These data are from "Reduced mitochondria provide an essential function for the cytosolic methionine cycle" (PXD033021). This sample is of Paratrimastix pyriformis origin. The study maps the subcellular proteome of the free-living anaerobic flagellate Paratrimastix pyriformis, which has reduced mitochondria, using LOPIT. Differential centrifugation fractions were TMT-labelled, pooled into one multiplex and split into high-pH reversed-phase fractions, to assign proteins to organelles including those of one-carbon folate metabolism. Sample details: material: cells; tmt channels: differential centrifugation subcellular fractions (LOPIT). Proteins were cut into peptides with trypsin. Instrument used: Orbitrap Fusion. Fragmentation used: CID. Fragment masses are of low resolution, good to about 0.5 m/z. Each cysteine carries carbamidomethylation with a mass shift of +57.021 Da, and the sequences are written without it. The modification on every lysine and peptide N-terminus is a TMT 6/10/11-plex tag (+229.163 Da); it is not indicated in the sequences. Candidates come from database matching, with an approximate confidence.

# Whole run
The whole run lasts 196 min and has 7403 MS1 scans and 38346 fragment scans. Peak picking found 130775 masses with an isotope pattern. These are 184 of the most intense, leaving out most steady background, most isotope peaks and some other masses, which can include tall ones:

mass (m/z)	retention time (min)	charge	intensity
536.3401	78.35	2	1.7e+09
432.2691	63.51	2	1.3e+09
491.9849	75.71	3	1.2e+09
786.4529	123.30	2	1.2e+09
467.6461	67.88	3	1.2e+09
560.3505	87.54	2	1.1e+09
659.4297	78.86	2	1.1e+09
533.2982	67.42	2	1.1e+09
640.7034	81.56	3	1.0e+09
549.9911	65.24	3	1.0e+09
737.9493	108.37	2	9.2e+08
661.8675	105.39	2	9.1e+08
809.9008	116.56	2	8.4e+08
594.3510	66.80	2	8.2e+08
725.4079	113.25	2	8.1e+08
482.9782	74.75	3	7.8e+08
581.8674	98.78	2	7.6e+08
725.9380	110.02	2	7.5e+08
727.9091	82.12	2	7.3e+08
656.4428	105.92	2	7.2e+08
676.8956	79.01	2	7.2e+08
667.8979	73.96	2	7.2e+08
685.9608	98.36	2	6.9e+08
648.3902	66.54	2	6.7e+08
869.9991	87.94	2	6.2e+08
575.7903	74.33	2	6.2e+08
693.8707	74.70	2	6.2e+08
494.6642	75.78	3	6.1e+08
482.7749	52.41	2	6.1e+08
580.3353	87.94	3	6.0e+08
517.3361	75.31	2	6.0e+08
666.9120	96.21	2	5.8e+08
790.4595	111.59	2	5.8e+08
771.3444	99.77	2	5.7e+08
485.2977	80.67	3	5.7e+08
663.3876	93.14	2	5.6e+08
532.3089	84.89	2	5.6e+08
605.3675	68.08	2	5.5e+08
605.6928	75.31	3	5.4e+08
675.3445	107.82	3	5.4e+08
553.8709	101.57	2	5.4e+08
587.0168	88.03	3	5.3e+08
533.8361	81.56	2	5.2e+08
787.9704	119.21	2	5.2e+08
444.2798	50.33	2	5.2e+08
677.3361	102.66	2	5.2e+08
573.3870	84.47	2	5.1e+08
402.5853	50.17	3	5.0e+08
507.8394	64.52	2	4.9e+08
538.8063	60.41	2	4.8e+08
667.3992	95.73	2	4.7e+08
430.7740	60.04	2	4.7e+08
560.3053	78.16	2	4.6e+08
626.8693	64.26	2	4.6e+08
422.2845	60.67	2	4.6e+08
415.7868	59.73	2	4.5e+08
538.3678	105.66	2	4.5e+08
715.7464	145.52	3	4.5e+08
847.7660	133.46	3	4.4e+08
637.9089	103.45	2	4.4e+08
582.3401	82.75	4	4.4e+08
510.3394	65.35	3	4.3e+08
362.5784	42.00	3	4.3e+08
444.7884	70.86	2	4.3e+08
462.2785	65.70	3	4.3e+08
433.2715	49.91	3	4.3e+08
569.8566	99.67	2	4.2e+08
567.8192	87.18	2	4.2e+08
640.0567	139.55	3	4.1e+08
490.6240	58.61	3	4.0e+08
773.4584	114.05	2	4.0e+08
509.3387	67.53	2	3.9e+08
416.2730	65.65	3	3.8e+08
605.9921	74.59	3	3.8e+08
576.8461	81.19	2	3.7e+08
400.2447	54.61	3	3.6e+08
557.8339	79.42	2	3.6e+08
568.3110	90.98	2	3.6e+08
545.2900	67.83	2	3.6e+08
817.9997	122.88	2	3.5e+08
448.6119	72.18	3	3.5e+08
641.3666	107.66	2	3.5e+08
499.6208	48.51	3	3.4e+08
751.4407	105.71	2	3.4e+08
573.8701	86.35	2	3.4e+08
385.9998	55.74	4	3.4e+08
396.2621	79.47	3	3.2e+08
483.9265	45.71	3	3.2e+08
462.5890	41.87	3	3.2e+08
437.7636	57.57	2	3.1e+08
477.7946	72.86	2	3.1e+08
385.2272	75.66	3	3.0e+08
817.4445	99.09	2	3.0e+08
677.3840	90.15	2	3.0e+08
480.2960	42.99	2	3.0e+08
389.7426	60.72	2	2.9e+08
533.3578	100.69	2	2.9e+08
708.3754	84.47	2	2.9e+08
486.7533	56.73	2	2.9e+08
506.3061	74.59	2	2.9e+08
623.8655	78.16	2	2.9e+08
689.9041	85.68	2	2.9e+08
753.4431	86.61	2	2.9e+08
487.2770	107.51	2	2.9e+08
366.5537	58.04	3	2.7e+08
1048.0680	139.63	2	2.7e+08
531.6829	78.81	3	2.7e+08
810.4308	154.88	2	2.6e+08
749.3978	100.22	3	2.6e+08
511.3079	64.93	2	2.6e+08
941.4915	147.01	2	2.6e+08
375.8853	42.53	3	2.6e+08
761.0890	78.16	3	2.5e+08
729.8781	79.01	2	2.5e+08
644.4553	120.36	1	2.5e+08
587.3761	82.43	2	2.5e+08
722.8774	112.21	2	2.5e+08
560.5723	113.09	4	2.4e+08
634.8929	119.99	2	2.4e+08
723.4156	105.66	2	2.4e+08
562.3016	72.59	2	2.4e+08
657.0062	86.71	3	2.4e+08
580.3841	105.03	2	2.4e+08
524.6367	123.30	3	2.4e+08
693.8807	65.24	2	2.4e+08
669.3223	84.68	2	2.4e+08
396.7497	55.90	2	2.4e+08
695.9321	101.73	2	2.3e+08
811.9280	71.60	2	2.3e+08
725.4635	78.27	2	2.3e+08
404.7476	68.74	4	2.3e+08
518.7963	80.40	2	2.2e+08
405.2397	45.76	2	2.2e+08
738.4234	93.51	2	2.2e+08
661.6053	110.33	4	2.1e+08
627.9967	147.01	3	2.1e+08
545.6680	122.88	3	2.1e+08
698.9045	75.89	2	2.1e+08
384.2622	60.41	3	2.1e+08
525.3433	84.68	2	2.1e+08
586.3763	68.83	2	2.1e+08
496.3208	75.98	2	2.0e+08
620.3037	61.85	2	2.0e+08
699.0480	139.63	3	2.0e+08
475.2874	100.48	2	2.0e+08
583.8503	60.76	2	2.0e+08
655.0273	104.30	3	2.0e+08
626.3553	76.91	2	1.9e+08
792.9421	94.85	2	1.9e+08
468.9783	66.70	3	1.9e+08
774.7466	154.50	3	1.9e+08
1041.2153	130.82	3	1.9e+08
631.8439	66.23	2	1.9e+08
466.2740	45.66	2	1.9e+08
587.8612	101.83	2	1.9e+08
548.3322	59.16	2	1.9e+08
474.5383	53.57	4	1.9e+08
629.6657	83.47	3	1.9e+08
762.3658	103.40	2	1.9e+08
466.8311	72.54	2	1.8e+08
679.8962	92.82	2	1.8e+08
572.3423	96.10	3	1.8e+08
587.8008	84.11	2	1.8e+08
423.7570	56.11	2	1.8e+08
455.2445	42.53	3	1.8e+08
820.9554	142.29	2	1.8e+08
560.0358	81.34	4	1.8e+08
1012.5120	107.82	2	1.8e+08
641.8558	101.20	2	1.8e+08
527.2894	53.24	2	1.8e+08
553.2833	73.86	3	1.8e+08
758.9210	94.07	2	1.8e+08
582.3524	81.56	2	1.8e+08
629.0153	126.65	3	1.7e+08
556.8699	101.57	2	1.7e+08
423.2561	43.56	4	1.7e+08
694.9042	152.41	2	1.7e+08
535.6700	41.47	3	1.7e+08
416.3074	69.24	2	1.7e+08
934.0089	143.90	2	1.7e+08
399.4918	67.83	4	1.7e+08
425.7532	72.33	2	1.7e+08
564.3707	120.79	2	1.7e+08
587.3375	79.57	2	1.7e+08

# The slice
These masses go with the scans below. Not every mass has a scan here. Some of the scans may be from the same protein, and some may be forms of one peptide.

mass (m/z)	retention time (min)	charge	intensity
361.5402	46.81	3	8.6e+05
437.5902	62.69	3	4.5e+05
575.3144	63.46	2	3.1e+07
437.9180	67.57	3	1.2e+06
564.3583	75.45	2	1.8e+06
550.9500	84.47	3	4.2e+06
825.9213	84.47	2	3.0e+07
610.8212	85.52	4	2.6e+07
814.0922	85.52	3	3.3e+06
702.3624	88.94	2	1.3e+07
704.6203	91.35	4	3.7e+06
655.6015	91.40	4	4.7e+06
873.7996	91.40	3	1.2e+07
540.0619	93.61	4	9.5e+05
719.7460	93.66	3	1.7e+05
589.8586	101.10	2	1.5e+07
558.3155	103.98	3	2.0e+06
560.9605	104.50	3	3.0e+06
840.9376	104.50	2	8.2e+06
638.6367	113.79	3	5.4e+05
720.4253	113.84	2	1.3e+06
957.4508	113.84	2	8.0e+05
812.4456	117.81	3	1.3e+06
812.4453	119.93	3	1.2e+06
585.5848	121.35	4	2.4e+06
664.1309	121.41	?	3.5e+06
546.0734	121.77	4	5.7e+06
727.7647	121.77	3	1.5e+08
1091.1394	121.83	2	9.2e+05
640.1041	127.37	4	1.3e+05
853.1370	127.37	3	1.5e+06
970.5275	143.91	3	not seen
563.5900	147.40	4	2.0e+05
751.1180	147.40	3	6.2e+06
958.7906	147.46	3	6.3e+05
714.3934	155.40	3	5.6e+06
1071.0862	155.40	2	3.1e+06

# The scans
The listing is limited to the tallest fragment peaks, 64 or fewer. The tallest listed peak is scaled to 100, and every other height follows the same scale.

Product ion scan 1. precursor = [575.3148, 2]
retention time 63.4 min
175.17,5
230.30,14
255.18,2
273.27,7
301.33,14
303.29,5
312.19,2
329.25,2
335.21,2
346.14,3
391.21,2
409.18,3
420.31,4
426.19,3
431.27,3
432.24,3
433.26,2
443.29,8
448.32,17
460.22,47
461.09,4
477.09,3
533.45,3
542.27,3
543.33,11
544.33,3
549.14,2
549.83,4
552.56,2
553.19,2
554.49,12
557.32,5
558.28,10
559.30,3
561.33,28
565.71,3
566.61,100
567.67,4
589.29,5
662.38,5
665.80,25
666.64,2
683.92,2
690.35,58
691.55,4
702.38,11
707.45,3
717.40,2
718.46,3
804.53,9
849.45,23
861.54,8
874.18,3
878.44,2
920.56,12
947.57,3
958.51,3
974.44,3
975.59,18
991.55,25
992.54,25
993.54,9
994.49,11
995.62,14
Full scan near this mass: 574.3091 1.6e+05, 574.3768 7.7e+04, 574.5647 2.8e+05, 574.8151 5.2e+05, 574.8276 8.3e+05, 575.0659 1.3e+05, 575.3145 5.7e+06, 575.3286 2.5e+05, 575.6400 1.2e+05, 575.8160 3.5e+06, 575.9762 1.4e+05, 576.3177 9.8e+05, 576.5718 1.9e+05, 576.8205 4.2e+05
Fragment matches: y_1 175.17, a_1 273.27, b_1 301.33, y_3-NH3 329.25, y_3 346.14, a_2 420.31, y_4-NH3 443.29, b_2 448.32, y_4 460.22, y_4+i 461.09, a_3 533.45, b_3-H2O 543.33, b_3 561.33, p-H2O^2 566.61, y_5 589.29, b_4 690.35, b_4+i 691.55, y_6 702.38, b_5 804.53, y_7 849.45, b_6 861.54, a_7 947.57, b_7-NH3 958.51, b_7 975.59
Candidate: AFLENGNR, 99%
Source protein: Long chain acyl-CoA synthetase 7 (PAPYR_4319, A0ABQ8UPX8)

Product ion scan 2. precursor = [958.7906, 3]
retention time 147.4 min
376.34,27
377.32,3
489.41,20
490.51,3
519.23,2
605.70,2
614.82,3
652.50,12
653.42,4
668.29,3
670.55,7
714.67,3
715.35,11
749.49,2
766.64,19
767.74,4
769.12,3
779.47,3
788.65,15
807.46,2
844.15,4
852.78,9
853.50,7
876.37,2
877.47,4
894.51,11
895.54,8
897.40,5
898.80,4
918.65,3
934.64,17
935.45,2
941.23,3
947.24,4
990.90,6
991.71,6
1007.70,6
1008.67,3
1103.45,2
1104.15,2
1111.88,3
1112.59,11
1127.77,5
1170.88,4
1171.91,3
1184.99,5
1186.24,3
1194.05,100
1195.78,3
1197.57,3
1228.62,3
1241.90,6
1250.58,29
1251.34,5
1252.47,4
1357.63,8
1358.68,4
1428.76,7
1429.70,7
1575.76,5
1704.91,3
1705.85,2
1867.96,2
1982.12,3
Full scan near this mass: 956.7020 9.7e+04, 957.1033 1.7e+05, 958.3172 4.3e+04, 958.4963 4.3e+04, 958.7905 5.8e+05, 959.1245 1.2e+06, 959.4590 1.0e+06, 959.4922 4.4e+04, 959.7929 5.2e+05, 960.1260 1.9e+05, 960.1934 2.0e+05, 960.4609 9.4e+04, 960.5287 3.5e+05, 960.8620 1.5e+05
Fragment matches: y_1 376.34, y_1+i 377.32, y_2 489.41, y_2+i 490.51, y_3 652.50, y_3+i 653.42, b_3 668.29, y_4-NH3 749.49, y_4 766.64, y_4+i 767.74, b_11-H2O^2 779.47, b_11^2 788.65, b_12^2 852.78, y_5 894.51, y_5+i 895.54, b_5 897.40, b_13^2 934.64, b_14^2 990.90, y_6 1007.70, y_6+i 1008.67, y_16^2 1104.15, y_7 1170.88, y_7+i 1171.91, b_8 1228.62, b_9 1357.63, b_9+i 1358.68, b_11 1575.76, b_13 1867.96
Candidate: DYCTQDN[Deamidated]TEAFEYLQNYIK, 80%; else DYCTQ[Deamidated]DNTEAFEYLQNYIK, 15%
The fragments leave the site open.
Source protein: 40S ribosomal protein S12 (PAPYR_5805, A0ABQ8UL29)

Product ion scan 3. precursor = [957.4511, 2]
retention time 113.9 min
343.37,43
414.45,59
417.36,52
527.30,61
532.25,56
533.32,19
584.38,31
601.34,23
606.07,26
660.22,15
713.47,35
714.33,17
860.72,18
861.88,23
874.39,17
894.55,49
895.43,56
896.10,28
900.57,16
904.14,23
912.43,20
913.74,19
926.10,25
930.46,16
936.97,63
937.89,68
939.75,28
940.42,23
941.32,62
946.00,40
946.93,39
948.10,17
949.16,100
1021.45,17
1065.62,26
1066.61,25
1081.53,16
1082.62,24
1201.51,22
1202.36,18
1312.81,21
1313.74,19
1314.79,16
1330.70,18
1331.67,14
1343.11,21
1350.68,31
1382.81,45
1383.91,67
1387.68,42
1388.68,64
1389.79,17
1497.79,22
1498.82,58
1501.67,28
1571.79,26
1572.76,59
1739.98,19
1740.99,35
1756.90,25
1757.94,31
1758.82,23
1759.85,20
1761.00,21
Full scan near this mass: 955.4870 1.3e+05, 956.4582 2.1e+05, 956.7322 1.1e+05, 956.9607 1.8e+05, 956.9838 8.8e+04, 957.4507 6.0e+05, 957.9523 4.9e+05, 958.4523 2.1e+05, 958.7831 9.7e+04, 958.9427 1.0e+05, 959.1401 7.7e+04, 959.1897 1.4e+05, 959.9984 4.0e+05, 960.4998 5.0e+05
Fragment matches: b_1 343.37, b_2 414.45, y_3 417.36, b_3 527.30, y_4 532.25, y_4+i 533.32, b_4 584.38, y_9^2 601.34, b_5 713.47, b_5+i 714.33, b_6 860.72, y_7 894.55, y_9 1201.51, y_9+i 1202.36, y_10 1330.70, y_10+i 1331.67, b_10 1382.81, y_11 1387.68, b_11 1497.79, y_13 1571.79, b_13 1739.98
Candidate: LAIGEFCSCDDLER, 99%
Source protein: Long chain acyl-CoA synthetase 7 (PAPYR_4319, A0ABQ8UPX8)

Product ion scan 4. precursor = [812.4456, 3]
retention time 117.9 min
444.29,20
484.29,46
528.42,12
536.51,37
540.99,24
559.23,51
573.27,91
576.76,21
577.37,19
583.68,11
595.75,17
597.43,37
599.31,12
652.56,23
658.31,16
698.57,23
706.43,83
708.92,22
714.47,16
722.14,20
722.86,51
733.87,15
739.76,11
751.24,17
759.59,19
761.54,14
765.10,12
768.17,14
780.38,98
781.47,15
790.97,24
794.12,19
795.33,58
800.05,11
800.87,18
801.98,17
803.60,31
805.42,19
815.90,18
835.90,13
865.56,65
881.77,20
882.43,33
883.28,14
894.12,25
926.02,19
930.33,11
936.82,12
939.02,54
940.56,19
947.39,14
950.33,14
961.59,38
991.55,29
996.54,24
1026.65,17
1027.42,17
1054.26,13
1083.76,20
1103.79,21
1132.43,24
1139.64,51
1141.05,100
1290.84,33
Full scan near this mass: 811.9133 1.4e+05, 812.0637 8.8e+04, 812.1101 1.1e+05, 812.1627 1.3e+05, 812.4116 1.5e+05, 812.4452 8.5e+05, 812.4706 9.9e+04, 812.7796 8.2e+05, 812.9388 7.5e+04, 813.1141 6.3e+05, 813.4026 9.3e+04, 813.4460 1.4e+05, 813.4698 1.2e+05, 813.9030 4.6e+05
Fragment matches: b_2 444.29, y_2 536.51, b_3 559.23, b_6^2 573.27, b_8^2 658.31, y_4 706.43, b_9^2 722.86, y_5 805.42, b_10^2 815.90, b_11^2 865.56, y_11^2 882.43, b_12^2 894.12, y_12^2 939.02, y_6 991.55, y_13^2 996.54, y_14^2 1054.26, y_9 1290.84
Candidate: VDDNKDLGQ[Deamidated]WVGLCK, 98%
Source protein: 40S ribosomal protein S12 (PAPYR_5805, A0ABQ8UL29)

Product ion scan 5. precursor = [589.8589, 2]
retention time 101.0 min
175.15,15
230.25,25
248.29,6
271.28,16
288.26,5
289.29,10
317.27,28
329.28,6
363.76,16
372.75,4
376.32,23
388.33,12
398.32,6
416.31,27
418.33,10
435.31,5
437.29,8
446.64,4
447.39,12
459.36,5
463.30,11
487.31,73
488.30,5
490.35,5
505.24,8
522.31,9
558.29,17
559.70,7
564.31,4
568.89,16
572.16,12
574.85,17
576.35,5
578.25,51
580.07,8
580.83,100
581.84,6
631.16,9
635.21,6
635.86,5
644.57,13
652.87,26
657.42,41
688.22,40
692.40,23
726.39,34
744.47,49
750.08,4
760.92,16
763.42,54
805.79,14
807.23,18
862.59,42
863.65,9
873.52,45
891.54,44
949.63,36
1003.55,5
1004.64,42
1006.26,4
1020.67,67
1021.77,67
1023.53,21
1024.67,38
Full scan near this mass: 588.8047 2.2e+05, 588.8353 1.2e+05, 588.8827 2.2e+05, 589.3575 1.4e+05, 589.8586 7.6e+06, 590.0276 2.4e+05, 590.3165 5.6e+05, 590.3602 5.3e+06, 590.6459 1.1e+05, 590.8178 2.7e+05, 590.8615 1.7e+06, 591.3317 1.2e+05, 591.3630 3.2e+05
Fragment matches: y_1 175.15, y_2-NH3 271.28, y_2 288.26, a_1 289.29, b_1 317.27, a_2 388.33, b_2-H2O 398.32, b_2 416.31, y_3-NH3 418.33, y_3 435.31, a_3 459.36, b_3 487.31, b_3+i 488.30, y_4-NH3 505.24, y_4 522.31, y_5-NH3 576.35, p-H2O^2 580.83, b_5 657.42, y_6 692.40, b_6 744.47, y_7 763.42, y_8 862.59, y_8+i 863.65, b_7-H2O 873.52, b_7 891.54, b_8 1004.64
Candidate: SVAVASFLR, 99%
Source protein: Long chain acyl-CoA synthetase 7 (PAPYR_4319, A0ABQ8UPX8)

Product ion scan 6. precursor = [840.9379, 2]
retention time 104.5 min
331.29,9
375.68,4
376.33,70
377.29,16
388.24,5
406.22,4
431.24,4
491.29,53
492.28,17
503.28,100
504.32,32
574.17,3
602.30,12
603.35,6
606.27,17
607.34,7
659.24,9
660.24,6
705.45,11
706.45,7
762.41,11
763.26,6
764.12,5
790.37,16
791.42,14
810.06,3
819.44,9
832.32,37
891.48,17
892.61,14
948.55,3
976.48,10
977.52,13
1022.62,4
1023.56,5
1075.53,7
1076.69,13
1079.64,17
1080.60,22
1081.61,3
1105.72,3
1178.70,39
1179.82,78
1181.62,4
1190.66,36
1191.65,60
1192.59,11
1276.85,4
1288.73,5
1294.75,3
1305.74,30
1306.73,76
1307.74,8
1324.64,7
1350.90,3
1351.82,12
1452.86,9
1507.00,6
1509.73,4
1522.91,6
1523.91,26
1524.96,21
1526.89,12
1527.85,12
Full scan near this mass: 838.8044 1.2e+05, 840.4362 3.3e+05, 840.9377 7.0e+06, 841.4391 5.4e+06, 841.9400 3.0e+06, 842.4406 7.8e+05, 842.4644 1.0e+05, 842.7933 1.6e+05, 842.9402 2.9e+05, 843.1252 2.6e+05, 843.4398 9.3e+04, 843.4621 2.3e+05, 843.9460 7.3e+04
Fragment matches: b_1 331.29, y_1 376.33, y_1+i 377.29, b_2 388.24, y_2 491.29, y_2+i 492.28, b_3 503.28, b_3+i 504.32, b_4 602.30, b_4+i 603.35, y_3 606.27, y_3+i 607.34, b_5 659.24, y_4 705.45, a_6 762.41, b_6 790.37, p-H2O^2 832.32, y_5 891.48, a_7 948.55, b_7 976.48, y_6 1022.62, b_8 1075.53, y_7 1079.64, y_8 1178.70, b_9 1190.66, b_10 1305.74
Candidate: TGDVGMWVDDK, 99%
Source protein: Long chain acyl-CoA synthetase 7 (PAPYR_4319, A0ABQ8UPX8)

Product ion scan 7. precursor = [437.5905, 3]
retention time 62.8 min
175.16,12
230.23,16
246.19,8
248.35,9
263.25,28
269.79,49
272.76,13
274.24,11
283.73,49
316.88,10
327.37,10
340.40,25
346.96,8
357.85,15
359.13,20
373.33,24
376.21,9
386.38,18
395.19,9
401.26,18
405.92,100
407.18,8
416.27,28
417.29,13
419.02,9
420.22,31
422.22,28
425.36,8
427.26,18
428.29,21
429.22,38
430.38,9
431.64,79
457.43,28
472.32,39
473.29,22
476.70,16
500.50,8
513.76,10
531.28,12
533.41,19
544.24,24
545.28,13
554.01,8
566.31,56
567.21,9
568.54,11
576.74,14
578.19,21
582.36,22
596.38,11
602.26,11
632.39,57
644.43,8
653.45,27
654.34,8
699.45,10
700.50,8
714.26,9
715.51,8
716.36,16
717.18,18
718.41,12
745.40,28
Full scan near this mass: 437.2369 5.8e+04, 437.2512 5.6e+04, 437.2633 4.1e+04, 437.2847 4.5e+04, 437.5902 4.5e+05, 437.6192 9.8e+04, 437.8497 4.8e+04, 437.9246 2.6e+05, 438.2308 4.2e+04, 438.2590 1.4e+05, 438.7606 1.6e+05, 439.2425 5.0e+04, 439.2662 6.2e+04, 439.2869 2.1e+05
Fragment matches: y_1 175.16, y_2 246.19, b_3^2 283.73, y_5^2 316.88, b_4^2 340.40, y_3 359.13, y_6^2 373.33, a_2 401.26, b_5^2 420.22, b_2 429.22, b_2+i 430.38, p-H2O^3 431.64, y_4 472.32, b_6^2 476.70, b_7^2 533.41, b_3 566.31, b_3+i 567.21, y_5 632.39, y_6 745.40
Candidate: QAHLCILAR, 99%
Source protein: 40S ribosomal protein S12 (PAPYR_5805, A0ABQ8UL29)

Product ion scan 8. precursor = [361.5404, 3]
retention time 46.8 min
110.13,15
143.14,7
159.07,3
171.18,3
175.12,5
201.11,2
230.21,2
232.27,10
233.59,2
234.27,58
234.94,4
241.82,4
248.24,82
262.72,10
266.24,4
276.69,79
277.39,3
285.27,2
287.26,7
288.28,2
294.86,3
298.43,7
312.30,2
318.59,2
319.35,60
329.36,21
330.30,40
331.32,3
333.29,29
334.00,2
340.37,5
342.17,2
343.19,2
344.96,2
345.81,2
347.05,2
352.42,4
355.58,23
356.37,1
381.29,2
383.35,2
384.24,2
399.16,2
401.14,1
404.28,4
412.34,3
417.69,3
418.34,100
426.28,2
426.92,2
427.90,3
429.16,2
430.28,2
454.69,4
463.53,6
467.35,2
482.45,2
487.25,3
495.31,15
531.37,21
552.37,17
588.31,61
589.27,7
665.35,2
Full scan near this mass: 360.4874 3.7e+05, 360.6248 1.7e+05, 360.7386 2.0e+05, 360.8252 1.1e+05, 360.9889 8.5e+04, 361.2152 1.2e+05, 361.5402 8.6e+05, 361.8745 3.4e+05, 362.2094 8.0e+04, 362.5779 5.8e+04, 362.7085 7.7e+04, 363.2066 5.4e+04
Fragment matches: imm(H) 110.13, imm(W) 159.07, y_1 175.12, y_2 232.27, b_3^2 248.24, b_4^2 276.69, b_1 287.26, y_5^2 294.86, a_2 330.30, b_5^2 333.29, p-H2O^3 355.58, y_3 418.34, b_3 495.31, y_4 531.37, b_4 552.37, y_5 588.31, y_5+i 589.27
Candidate: GAHGIWGR, 99%
Source protein: Long chain acyl-CoA synthetase 7 (PAPYR_4319, A0ABQ8UPX8)

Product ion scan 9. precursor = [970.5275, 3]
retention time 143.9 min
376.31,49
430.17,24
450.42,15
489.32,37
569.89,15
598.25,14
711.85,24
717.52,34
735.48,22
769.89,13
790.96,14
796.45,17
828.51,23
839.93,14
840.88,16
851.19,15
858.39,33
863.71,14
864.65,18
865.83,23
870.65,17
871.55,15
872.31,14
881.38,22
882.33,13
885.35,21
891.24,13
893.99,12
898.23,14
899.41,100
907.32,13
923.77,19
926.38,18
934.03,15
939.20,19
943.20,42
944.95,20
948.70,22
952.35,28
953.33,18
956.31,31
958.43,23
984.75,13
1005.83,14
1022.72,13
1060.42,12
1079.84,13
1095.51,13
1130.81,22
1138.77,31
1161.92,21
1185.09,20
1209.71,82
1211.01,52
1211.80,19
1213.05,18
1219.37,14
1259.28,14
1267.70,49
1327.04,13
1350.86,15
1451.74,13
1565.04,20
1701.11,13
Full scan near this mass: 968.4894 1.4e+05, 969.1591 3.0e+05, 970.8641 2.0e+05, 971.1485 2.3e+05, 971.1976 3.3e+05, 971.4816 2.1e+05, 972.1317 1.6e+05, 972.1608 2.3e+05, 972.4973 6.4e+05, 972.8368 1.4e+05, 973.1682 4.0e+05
Fragment matches: y_1 376.31, b_2 430.17, y_2 489.32, b_4 598.25, y_4 717.52, b_6 828.51, b_15^2 840.88, y_13^2 851.19, b_7-H2O or b_16-H2O^2 881.38, b_7 899.41, y_6 958.43, y_8 1130.81, b_10 1138.77, b_21^2 1161.92, b_11 1209.71, b_22^2 1211.01, b_23^2 1267.70, y_13 1701.11
Candidate: EAPATEAAPAAPMNEVTALQEVLK, 90%
Source protein: 40S ribosomal protein S12 (PAPYR_5805, A0ABQ8UL29)

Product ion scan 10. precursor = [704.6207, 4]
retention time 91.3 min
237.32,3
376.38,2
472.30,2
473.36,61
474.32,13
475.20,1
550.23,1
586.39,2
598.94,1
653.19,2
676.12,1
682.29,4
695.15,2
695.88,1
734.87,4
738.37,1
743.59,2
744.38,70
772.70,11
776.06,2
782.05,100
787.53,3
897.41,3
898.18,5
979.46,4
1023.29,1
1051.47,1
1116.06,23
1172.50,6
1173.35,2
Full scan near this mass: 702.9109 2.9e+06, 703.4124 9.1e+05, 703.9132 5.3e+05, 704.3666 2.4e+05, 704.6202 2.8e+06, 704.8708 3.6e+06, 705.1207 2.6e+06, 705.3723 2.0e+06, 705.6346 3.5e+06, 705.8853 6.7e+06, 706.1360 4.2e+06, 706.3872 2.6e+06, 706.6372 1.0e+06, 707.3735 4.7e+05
Fragment matches: y_2^2 237.32, y_2 473.36, y_2+i 474.32, b_17^3 682.29, b_19^3 744.38, y_5 772.70, b_20^3 782.05, b_13^2 787.53, b_15^2 897.41, b_20^2 1172.50
Candidate: ANEHCLLAGGHAIGYYSGEIPK, 90%
Source protein: Long chain acyl-CoA synthetase 7 (PAPYR_4319, A0ABQ8UPX8)

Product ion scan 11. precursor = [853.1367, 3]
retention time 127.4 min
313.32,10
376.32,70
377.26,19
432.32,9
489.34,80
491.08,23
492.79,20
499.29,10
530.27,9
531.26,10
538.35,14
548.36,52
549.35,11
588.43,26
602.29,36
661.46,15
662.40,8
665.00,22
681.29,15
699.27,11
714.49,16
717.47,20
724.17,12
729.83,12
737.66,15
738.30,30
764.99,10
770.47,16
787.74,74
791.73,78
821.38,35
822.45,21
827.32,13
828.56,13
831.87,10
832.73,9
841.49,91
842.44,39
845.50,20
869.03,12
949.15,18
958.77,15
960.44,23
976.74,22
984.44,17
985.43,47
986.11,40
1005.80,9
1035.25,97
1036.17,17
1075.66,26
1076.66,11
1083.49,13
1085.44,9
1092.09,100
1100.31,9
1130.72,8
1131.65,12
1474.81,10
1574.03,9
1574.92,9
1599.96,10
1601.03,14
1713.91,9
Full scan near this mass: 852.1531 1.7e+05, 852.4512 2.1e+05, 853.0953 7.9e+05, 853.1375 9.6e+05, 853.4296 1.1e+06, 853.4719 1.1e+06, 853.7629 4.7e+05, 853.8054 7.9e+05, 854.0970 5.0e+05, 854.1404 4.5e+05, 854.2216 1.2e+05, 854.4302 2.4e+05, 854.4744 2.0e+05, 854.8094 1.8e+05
Relative to scan 9, the neutral mass is about 352.17 Da lighter. Shared peaks include that scan's y_1, y_2, y_4 and y_8. Moved by the same mass, divided by the ion's charge: scan 9's b_15^2 to 665.00 (b_11^2 here), b_21^2 to 985.43 (b_17^2 here), b_22^2 to 1035.25 (b_18^2 here).
Fragment matches: y_1 376.32, y_1+i 377.26, a_2 432.32, y_2 489.34, b_3 531.26, y_3 588.43, b_4 602.29, b_11^2 665.00, b_5-H2O 681.29, b_5 699.27, b_12^2 714.49, y_4 717.47, b_13^2 764.99, b_6 770.47, b_14-H2O^2 791.73, y_5-NH3 828.56, b_7 841.49, b_7+i 842.44, y_5 845.50, b_17^2 985.43, b_18^2 1035.25, b_9 1085.44, y_8 1130.72
Candidate: TEAAPAAPM[Oxidation]NEVTALQEVLK, 99%
Source protein: 40S ribosomal protein S12 (PAPYR_5805, A0ABQ8UL29)

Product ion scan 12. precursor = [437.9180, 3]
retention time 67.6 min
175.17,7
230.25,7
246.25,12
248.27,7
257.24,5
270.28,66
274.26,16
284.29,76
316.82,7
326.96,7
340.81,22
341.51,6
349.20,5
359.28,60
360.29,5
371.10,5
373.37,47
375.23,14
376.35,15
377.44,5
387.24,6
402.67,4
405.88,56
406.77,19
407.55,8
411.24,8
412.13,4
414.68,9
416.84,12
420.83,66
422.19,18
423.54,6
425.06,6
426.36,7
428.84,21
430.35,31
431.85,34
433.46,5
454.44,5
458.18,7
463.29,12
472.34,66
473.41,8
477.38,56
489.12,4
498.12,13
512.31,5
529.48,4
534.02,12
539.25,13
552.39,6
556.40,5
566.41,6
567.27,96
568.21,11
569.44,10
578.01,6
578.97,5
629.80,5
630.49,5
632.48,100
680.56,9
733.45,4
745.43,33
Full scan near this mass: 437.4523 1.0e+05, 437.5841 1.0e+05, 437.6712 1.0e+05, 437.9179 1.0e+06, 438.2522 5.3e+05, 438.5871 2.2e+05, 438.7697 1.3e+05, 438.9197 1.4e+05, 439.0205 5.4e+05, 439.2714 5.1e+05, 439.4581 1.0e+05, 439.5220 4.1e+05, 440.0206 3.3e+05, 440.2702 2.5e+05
Against scan 7, this peptide measures about 0.98 Da heavier. The peaks in common include scan 7's b_4^2, y_1, y_2, y_4, y_5, y_5^2, y_6 and y_6^2.
Fragment matches: y_1 175.17, y_2 246.25, b_3^2 284.29, y_5^2 316.82, b_4^2 340.81, y_3 or b_1 359.28, y_6^2 373.37, b_5^2 420.83, b_2 430.35, y_4 472.34, y_4+i 473.41, y_8^2 or b_6^2 477.38, b_7^2 534.02, a_3 539.25, b_3 567.27, b_3+i 568.21, y_5 632.48, b_4 680.56, y_6 745.43
Candidate: Q[Deamidated]AHLCILAR, 98%
Source protein: 40S ribosomal protein S12 (PAPYR_5805, A0ABQ8UL29)

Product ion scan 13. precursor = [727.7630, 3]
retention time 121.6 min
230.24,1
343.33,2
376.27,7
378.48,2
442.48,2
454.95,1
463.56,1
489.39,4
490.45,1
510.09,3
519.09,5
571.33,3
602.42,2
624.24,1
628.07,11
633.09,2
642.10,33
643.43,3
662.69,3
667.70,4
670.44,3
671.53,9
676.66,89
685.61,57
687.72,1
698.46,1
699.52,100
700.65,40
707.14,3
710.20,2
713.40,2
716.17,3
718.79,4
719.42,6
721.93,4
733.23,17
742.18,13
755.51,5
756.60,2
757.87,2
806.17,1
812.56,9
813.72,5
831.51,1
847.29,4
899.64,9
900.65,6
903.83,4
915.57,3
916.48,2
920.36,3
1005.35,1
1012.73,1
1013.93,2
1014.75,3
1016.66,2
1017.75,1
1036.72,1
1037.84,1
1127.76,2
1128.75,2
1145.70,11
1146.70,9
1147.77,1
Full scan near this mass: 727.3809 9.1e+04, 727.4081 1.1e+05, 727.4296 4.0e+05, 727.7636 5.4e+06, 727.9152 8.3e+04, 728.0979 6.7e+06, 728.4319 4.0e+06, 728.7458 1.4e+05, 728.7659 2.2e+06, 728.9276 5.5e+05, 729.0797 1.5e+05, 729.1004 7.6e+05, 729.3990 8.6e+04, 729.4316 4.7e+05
Fragment matches: y_1 376.27, y_2 489.39, y_2+i 490.45, y_7^2 519.09, b_3 571.33, y_3 602.42, b_9^2 642.10, b_10-H2O^2 676.66, b_10^2 685.61, y_4 699.52, y_4+i 700.65, p-H2O^3 721.93, b_11-H2O^2 733.23, b_11^2 742.18, b_5 755.51, b_5+i 756.60, y_5 812.56, y_5+i 813.72, y_6 899.64, y_6+i 900.65, b_6 915.57, b_6+i 916.48, b_7 1016.66, b_7+i 1017.75, y_7 1036.72, y_7+i 1037.84, b_8 1145.70, b_8+i 1146.70
Candidate: LVEALCTEHSIPLIK, 99%
Source protein: 40S ribosomal protein S12 (PAPYR_5805, A0ABQ8UL29)

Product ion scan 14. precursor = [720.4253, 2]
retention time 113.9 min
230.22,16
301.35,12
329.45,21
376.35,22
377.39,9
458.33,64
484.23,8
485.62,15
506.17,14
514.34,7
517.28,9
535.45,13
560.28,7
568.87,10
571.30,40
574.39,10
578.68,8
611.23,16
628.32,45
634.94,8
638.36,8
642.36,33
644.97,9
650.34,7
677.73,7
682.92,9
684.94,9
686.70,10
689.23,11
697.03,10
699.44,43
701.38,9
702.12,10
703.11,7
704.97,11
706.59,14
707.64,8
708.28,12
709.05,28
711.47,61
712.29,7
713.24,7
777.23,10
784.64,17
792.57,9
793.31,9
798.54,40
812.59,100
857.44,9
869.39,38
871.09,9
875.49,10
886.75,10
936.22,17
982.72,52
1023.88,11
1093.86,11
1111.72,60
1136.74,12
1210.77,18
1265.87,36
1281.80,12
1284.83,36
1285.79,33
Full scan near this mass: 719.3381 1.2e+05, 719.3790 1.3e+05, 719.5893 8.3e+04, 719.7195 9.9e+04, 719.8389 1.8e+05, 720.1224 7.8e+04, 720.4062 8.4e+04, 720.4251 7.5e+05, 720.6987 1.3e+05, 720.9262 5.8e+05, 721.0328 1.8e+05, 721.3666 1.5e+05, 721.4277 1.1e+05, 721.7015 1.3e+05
Fragment matches: a_1 301.35, b_1 329.45, b_2 458.33, y_4-NH3 514.34, b_3 571.30, y_5 628.32, b_4 642.36, b_5 699.44, p-H2O^2 711.47, y_7 798.54, b_6 812.59, y_8 869.39, y_9 982.72, y_10 1111.72, b_9 1136.74, b_10 1265.87
Candidate: VELAGLPNLER, 99%
Source protein: F-box domain-containing protein (PAPYR_7009, A0ABQ8UIJ1)

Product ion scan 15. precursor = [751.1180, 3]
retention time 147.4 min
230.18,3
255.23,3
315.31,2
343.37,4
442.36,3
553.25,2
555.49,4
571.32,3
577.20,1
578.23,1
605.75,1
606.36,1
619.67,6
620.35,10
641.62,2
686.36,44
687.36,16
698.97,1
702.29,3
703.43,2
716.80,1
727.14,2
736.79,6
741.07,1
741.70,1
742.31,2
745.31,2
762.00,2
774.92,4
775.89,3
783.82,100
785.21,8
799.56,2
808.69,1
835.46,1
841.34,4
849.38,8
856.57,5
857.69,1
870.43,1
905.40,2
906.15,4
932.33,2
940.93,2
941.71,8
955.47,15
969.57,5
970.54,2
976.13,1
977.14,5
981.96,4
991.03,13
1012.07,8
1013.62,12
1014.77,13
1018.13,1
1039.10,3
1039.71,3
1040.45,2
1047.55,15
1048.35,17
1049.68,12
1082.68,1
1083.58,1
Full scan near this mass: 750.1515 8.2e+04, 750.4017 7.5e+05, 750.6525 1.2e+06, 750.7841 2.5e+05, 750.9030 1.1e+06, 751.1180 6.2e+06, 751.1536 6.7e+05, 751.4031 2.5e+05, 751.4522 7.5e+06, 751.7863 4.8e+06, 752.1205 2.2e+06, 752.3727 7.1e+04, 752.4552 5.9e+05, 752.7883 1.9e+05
Fragment matches: y_2-NH3 255.23, b_1 343.37, b_2 442.36, y_5 555.49, b_3 571.32, b_9^2 620.35, b_4 686.36, b_4+i 687.36, y_6 702.29, y_14^2 783.82, b_6 856.57, b_6+i 857.69, y_17^2 955.47, b_7 969.57, b_7+i 970.54, b_16^2 991.03, y_9 1013.62, b_17^2 1039.10
Candidate: LVEDIGLLRPTLFPSVPR, 99%
Source protein: Long chain acyl-CoA synthetase 7 (PAPYR_4319, A0ABQ8UPX8)

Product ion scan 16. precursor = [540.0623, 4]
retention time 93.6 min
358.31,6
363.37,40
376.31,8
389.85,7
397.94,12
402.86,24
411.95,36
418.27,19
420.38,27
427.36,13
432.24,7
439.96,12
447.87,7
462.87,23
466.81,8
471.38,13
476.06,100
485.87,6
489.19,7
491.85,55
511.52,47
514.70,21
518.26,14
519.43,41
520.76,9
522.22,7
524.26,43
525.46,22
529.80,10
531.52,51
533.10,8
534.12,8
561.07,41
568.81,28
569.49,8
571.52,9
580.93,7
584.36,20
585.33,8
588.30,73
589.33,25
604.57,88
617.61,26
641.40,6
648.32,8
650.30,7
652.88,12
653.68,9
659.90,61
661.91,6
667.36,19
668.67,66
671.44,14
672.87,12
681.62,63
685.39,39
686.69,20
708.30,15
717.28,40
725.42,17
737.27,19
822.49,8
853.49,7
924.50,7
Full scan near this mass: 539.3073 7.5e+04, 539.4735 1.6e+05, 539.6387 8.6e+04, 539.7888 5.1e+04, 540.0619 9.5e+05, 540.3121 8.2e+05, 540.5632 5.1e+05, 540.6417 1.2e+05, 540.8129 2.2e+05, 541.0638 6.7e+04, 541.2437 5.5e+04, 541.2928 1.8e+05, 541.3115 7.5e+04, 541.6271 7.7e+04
Against scan 8, the neutral mass is about 1074.62 Da heavier. Shared peaks include scan 8's y_3, y_4 and y_5.
Fragment matches: b_2 358.31, y_6^2 363.37, b_6^2 411.95, y_3 418.27, y_8^2 427.36, y_9^2 462.87, b_3 471.38, b_7^2 476.06, y_14^3 491.85, b_8^2 511.52, y_10^2 519.43, b_14^3 524.26, y_4 531.52, b_9^2 561.07, y_11^2 568.81, b_4 584.36, b_4+i 585.33, y_5 588.30, y_5+i 589.33, y_12^2 604.57, b_10^2 617.61, b_11^2 652.88, b_5-H2O 667.36, y_13^2 668.67, b_12^2 681.62, b_5 685.39, b_13^2 717.28, y_6 725.42, y_14^2 737.27, b_6 822.49, y_8 853.49, y_9 924.50
Candidate: GAILTHQAVLAGAHGIWGR, 99%
Source protein: Long chain acyl-CoA synthetase 7 (PAPYR_4319, A0ABQ8UPX8)

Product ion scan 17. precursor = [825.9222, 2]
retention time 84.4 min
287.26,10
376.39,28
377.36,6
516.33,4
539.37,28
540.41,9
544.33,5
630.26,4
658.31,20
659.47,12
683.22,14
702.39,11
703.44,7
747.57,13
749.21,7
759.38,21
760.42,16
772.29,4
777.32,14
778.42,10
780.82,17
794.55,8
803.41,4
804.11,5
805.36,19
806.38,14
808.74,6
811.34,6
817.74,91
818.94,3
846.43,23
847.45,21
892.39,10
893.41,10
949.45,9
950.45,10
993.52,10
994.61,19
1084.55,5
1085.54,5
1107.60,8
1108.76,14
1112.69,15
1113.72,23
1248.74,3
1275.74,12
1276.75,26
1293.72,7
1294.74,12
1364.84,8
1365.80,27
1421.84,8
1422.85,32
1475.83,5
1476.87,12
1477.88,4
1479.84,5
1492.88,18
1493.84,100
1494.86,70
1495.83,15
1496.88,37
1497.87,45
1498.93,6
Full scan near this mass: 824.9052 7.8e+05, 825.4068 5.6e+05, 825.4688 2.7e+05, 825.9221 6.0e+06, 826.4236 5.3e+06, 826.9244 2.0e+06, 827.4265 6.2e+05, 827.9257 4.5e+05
Fragment matches: b_1 287.26, y_1 376.39, y_1+i 377.36, a_3 516.33, y_2 539.37, y_2+i 540.41, b_3 544.33, a_4 630.26, b_4 658.31, y_3 702.39, y_4 759.38, b_5 805.36, p-NH3^2 817.74, y_5 846.43, b_6 892.39, b_7 949.45, y_6 993.52, a_8 1084.55, y_7 1107.60
Candidate: GPCNFSGYYK, 99%
Source protein: Long chain acyl-CoA synthetase 7 (PAPYR_4319, A0ABQ8UPX8)

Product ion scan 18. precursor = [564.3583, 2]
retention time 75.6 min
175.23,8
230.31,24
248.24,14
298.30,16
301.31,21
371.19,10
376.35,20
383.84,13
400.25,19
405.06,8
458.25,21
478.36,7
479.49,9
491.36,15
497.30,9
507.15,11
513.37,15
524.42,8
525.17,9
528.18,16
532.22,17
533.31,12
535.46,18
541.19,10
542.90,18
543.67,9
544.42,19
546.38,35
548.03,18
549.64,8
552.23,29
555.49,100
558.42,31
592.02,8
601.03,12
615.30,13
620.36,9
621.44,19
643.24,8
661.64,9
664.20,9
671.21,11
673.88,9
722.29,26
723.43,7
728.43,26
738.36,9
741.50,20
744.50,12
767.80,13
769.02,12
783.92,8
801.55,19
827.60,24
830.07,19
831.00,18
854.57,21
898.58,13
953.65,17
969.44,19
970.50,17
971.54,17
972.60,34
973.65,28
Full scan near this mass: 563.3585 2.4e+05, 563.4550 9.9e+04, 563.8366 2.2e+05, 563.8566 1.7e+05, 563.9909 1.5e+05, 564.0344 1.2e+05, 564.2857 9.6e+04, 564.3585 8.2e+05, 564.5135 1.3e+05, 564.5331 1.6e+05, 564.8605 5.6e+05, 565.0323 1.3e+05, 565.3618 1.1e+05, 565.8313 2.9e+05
Fragment matches: y_1 175.23, b_1 301.31, b_2 400.25, b_3 513.37, p-H2O^2 555.49, y_5 558.42, y_6 615.30, y_7 728.43, b_6 741.50, y_8 827.60, b_7 854.57, b_8 953.65
Candidate: AVIGNGIVR, 99%
Source protein: 40S ribosomal protein S12 (PAPYR_5805, A0ABQ8UL29)

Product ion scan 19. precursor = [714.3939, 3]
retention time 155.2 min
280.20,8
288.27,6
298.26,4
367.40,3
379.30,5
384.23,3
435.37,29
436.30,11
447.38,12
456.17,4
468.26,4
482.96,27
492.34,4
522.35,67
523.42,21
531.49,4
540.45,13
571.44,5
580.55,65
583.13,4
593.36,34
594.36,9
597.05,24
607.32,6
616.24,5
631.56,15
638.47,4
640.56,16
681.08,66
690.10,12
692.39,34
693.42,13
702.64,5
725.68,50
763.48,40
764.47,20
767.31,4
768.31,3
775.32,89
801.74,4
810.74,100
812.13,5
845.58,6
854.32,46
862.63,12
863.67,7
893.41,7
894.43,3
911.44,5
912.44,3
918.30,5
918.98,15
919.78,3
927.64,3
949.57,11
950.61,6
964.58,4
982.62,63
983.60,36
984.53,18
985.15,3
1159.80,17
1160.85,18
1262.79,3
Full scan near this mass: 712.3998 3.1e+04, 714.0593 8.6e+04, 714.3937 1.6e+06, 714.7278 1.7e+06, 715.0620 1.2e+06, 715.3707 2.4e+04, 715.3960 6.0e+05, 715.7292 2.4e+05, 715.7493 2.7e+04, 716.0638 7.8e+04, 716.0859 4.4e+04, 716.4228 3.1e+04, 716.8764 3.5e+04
Compared with scan 5, the neutral mass is about 962.46 Da heavier. The peaks in common include scan 5's y_2, y_3, y_4, y_6, y_7 and y_8.
Fragment matches: y_2 288.27, y_3 435.37, y_3+i 436.30, y_4 522.35, y_4+i 523.42, b_8^2 540.45, y_11^2 580.55, y_5 593.36, y_5+i 594.36, b_9^2 597.05, b_3 607.32, y_12^2 616.24, b_10-H2O^2 631.56, b_10^2 640.56, b_11-H2O^2 681.08, b_11^2 690.10, y_6 692.39, y_6+i 693.42, b_12^2 725.68, y_7 763.48, y_7+i 764.47, b_4 767.31, b_13^2 775.32, b_14^2 810.74, b_15^2 854.32, y_8 862.63, y_8+i 863.67, b_6-H2O 893.41, b_6-H2O+i 894.43, b_6 911.44, b_6+i 912.44, b_16^2 927.64, y_9 949.57, y_9+i 950.61, b_7-H2O 964.58, b_7 982.62, b_7+i 983.60, y_11 1159.80
Candidate: ITYCGSAPLSVAVASFLR, 99%
Source protein: Long chain acyl-CoA synthetase 7 (PAPYR_4319, A0ABQ8UPX8)

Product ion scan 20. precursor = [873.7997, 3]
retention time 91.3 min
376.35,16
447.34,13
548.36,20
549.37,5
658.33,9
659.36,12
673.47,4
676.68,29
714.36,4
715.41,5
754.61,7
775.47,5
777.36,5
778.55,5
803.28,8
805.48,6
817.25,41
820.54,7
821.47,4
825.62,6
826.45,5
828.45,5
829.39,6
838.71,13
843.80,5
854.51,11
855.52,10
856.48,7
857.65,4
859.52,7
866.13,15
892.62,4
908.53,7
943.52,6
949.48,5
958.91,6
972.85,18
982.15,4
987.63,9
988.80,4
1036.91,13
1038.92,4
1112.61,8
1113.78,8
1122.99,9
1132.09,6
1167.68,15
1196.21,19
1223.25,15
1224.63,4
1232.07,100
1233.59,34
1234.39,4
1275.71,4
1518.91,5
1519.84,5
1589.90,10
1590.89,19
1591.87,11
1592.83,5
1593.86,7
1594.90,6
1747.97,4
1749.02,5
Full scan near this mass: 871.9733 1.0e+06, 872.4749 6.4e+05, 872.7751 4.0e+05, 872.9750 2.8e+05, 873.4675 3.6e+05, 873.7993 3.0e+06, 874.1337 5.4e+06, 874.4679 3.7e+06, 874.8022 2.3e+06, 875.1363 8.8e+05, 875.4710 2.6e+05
Relative to scan 17, the neutral mass is about 968.55 Da heavier. Shared peaks include that scan's b_4, b_5, b_7 and y_1.
Fragment matches: y_1 376.35, y_2 447.34, y_3 548.36, y_3+i 549.37, b_4 658.33, y_4-NH3 659.36, y_9^2 754.61, y_5 775.47, b_5 805.48, b_10^2 817.25, y_6-H2O 854.51, b_7 949.48, b_13^2 or y_13-H2O^2 972.85, y_7 987.63, y_7+i 988.80, b_14^2 1036.91, b_8 1112.61, b_16-H2O^2 1113.78, b_16^2 1122.99, b_9 1275.71, b_11 1747.97, b_11+i 1749.02
Candidate: GPCNFSGYYKDPVQTAK, 99%
Source protein: Long chain acyl-CoA synthetase 7 (PAPYR_4319, A0ABQ8UPX8)

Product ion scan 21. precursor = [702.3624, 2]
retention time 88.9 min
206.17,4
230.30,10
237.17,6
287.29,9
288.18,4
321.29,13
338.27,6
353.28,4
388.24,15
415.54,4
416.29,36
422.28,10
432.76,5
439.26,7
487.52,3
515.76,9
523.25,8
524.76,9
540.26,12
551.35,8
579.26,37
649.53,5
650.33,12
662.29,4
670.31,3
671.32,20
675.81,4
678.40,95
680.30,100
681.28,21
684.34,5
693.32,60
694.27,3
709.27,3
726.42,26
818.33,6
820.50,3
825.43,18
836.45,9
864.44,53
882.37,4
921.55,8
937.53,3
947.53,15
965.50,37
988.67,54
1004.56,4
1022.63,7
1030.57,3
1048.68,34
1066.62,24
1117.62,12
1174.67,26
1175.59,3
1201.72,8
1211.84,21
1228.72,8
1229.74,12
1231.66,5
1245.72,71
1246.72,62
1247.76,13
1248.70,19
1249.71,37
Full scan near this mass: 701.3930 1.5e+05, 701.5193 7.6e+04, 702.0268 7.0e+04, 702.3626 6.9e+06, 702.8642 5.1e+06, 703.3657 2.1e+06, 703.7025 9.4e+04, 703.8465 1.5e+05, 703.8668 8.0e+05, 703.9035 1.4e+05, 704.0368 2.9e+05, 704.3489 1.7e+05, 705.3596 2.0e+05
Fragment matches: b_1 287.29, y_2 338.27, a_2 388.24, b_2 416.29, y_3-NH3 422.28, y_3 439.26, y_4-NH3 523.25, y_4 540.26, a_3 551.35, b_3 579.26, b_4 678.40, p-H2O^2 693.32, y_5-NH3 709.27, y_5 726.42, y_6 825.43, a_5 836.45, b_5 864.44, a_6 937.53, b_6-H2O 947.53, b_6 965.50, y_7 988.67, b_7 1066.62, y_8 1117.62, a_8 1201.72, b_8 1229.74
Candidate: GEYVWTTYR, 99%
Source protein: Long chain acyl-CoA synthetase 7 (PAPYR_4319, A0ABQ8UPX8)

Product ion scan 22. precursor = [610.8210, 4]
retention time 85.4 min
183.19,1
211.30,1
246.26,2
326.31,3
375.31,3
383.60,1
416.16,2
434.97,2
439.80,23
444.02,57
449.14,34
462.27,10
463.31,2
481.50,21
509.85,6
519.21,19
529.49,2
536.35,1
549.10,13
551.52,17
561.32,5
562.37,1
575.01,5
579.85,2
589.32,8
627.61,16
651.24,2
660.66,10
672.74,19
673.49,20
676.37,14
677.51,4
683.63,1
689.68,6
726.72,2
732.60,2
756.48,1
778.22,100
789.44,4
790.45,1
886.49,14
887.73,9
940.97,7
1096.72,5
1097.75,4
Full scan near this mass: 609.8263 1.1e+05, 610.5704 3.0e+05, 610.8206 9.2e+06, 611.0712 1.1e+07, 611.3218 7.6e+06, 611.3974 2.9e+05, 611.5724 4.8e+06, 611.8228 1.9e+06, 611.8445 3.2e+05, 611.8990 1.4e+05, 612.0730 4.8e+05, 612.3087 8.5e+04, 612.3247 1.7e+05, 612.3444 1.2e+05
Fragment matches: y_3 375.31, y_8^2 444.02, b_10^3 449.14, y_4 462.27, y_4+i 463.31, b_11^3 481.50, b_12^3 519.21, y_10^2 549.10, b_13^3 551.52, y_5 561.32, y_5+i 562.37, b_8^2 575.01, b_15^3 627.61, b_16^3 660.66, b_10^2 672.74, y_6 676.37, y_6+i 677.51, b_12^2 778.22, y_7 789.44, y_7+i 790.45, y_8 886.49, y_10 1096.72, y_10+i 1097.75
Candidate: QHGEIHGCPVPLPLDVSEAR, 99%
Source protein: Long chain acyl-CoA synthetase 7 (PAPYR_4319, A0ABQ8UPX8)

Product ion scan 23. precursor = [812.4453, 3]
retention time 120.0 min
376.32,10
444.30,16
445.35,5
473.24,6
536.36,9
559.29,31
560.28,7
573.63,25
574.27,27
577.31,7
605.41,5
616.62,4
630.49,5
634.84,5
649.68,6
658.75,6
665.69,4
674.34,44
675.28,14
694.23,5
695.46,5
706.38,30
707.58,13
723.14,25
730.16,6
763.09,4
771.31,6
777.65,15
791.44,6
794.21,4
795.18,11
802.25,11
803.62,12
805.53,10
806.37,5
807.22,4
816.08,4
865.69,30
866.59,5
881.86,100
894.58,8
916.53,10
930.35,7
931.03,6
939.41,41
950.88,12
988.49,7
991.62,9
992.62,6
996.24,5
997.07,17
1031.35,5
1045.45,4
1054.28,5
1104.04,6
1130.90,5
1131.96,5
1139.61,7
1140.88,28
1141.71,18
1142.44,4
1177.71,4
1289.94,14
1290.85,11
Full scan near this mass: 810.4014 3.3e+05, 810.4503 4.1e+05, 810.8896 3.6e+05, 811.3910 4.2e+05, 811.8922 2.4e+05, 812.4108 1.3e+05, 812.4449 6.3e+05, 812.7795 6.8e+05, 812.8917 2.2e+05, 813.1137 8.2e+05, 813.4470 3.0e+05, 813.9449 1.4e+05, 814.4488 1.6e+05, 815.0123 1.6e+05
Same precursor as scan 4, but 2 min later. A modification may sit on another residue here, which would move the fragments between the two sites. The peaks in common include that scan's b_10^2, b_11^2, y_2, y_4, y_5, y_6, y_12^2 and y_14^2.
Fragment matches: y_1 376.32, b_2 444.30, b_2+i 445.35, y_2 536.36, b_3 559.29, b_7^2 630.49, b_4 674.34, b_4+i 675.28, y_4 706.38, b_9^2 723.14, y_5 805.53, y_5+i 806.37, b_10^2 816.08, b_11^2 865.69, y_11^2 881.86, y_12^2 939.41, b_13^2 950.88, y_6 991.62, y_6+i 992.62, y_14^2 1054.28
Candidate: VDDN[Deamidated]KDLGQWVGLCK, 98%
Source protein: 40S ribosomal protein S12 (PAPYR_5805, A0ABQ8UL29)

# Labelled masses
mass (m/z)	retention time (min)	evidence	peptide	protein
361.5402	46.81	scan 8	GAHGIWGR	Long chain acyl-CoA synthetase 7 (A0ABQ8UPX8)
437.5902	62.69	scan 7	QAHLCILAR	40S ribosomal protein S12 (A0ABQ8UL29)
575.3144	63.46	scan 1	AFLENGNR	Long chain acyl-CoA synthetase 7 (A0ABQ8UPX8)
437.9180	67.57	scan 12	Q[Deamidated]AHLCILAR	40S ribosomal protein S12 (A0ABQ8UL29)
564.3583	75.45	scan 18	AVIGNGIVR	40S ribosomal protein S12 (A0ABQ8UL29)
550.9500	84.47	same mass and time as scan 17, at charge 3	GPCNFSGYYK	Long chain acyl-CoA synthetase 7 (A0ABQ8UPX8)
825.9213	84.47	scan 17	GPCNFSGYYK	Long chain acyl-CoA synthetase 7 (A0ABQ8UPX8)
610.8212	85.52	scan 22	QHGEIHGCPVPLPLDVSEAR	Long chain acyl-CoA synthetase 7 (A0ABQ8UPX8)
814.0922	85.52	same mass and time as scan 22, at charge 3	QHGEIHGCPVPLPLDVSEAR	Long chain acyl-CoA synthetase 7 (A0ABQ8UPX8)
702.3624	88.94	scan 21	GEYVWTTYR	Long chain acyl-CoA synthetase 7 (A0ABQ8UPX8)
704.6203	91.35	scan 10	ANEHCLLAGGHAIGYYSGEIPK	Long chain acyl-CoA synthetase 7 (A0ABQ8UPX8)
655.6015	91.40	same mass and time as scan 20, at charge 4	GPCNFSGYYKDPVQTAK	Long chain acyl-CoA synthetase 7 (A0ABQ8UPX8)
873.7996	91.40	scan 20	GPCNFSGYYKDPVQTAK	Long chain acyl-CoA synthetase 7 (A0ABQ8UPX8)
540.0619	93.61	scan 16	GAILTHQAVLAGAHGIWGR	Long chain acyl-CoA synthetase 7 (A0ABQ8UPX8)
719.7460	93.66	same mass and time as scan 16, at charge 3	GAILTHQAVLAGAHGIWGR	Long chain acyl-CoA synthetase 7 (A0ABQ8UPX8)
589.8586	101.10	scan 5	SVAVASFLR	Long chain acyl-CoA synthetase 7 (A0ABQ8UPX8)
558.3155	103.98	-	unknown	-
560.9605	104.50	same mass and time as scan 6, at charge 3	TGDVGMWVDDK	Long chain acyl-CoA synthetase 7 (A0ABQ8UPX8)
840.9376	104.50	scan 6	TGDVGMWVDDK	Long chain acyl-CoA synthetase 7 (A0ABQ8UPX8)
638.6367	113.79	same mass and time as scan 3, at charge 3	LAIGEFCSCDDLER	Long chain acyl-CoA synthetase 7 (A0ABQ8UPX8)
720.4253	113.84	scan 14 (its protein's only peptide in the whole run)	VELAGLPNLER	F-box domain-containing protein (A0ABQ8UIJ1) (rests on one peptide)
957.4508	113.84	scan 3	LAIGEFCSCDDLER	Long chain acyl-CoA synthetase 7 (A0ABQ8UPX8)
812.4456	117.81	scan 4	VDDNKDLGQ[Deamidated]WVGLCK	40S ribosomal protein S12 (A0ABQ8UL29)
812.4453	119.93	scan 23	VDDN[Deamidated]KDLGQWVGLCK	40S ribosomal protein S12 (A0ABQ8UL29)
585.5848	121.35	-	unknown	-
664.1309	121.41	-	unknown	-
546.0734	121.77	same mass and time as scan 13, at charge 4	LVEALCTEHSIPLIK	40S ribosomal protein S12 (A0ABQ8UL29)
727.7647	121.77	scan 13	LVEALCTEHSIPLIK	40S ribosomal protein S12 (A0ABQ8UL29)
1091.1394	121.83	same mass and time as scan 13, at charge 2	LVEALCTEHSIPLIK	40S ribosomal protein S12 (A0ABQ8UL29)
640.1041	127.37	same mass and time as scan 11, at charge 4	TEAAPAAPM[Oxidation]NEVTALQEVLK	40S ribosomal protein S12 (A0ABQ8UL29)
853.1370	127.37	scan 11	TEAAPAAPM[Oxidation]NEVTALQEVLK	40S ribosomal protein S12 (A0ABQ8UL29)
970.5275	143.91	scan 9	EAPATEAAPAAPMNEVTALQEVLK	40S ribosomal protein S12 (A0ABQ8UL29)
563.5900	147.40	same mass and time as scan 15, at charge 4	LVEDIGLLRPTLFPSVPR	Long chain acyl-CoA synthetase 7 (A0ABQ8UPX8)
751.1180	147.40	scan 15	LVEDIGLLRPTLFPSVPR	Long chain acyl-CoA synthetase 7 (A0ABQ8UPX8)
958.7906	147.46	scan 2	DYCTQDN[Deamidated]TEAFEYLQNYIK (site uncertain)	40S ribosomal protein S12 (A0ABQ8UL29)
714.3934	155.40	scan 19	ITYCGSAPLSVAVASFLR	Long chain acyl-CoA synthetase 7 (A0ABQ8UPX8)
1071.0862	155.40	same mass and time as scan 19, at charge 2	ITYCGSAPLSVAVASFLR	Long chain acyl-CoA synthetase 7 (A0ABQ8UPX8)

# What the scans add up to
- Scans 1, 3, 5, 6, 8, 10, 15, 16, 17, 19, 20, 21 and 22: 13 peptides of Long chain acyl-CoA synthetase 7 (PAPYR_4319, A0ABQ8UPX8). These scans cover residues 60-79, 103-119, 323-341, 364-403, 465-482, 549-565, 575-585 and 599-612 of its 619 residues.
- Scans 2, 4, 7, 9, 11, 12, 13, 18 and 23: 7 peptides of 40S ribosomal protein S12 (PAPYR_5805, A0ABQ8UL29). These scans cover residues 257-280, 282-290, 303-311, 321-350 and 370-388 of its 393 residues.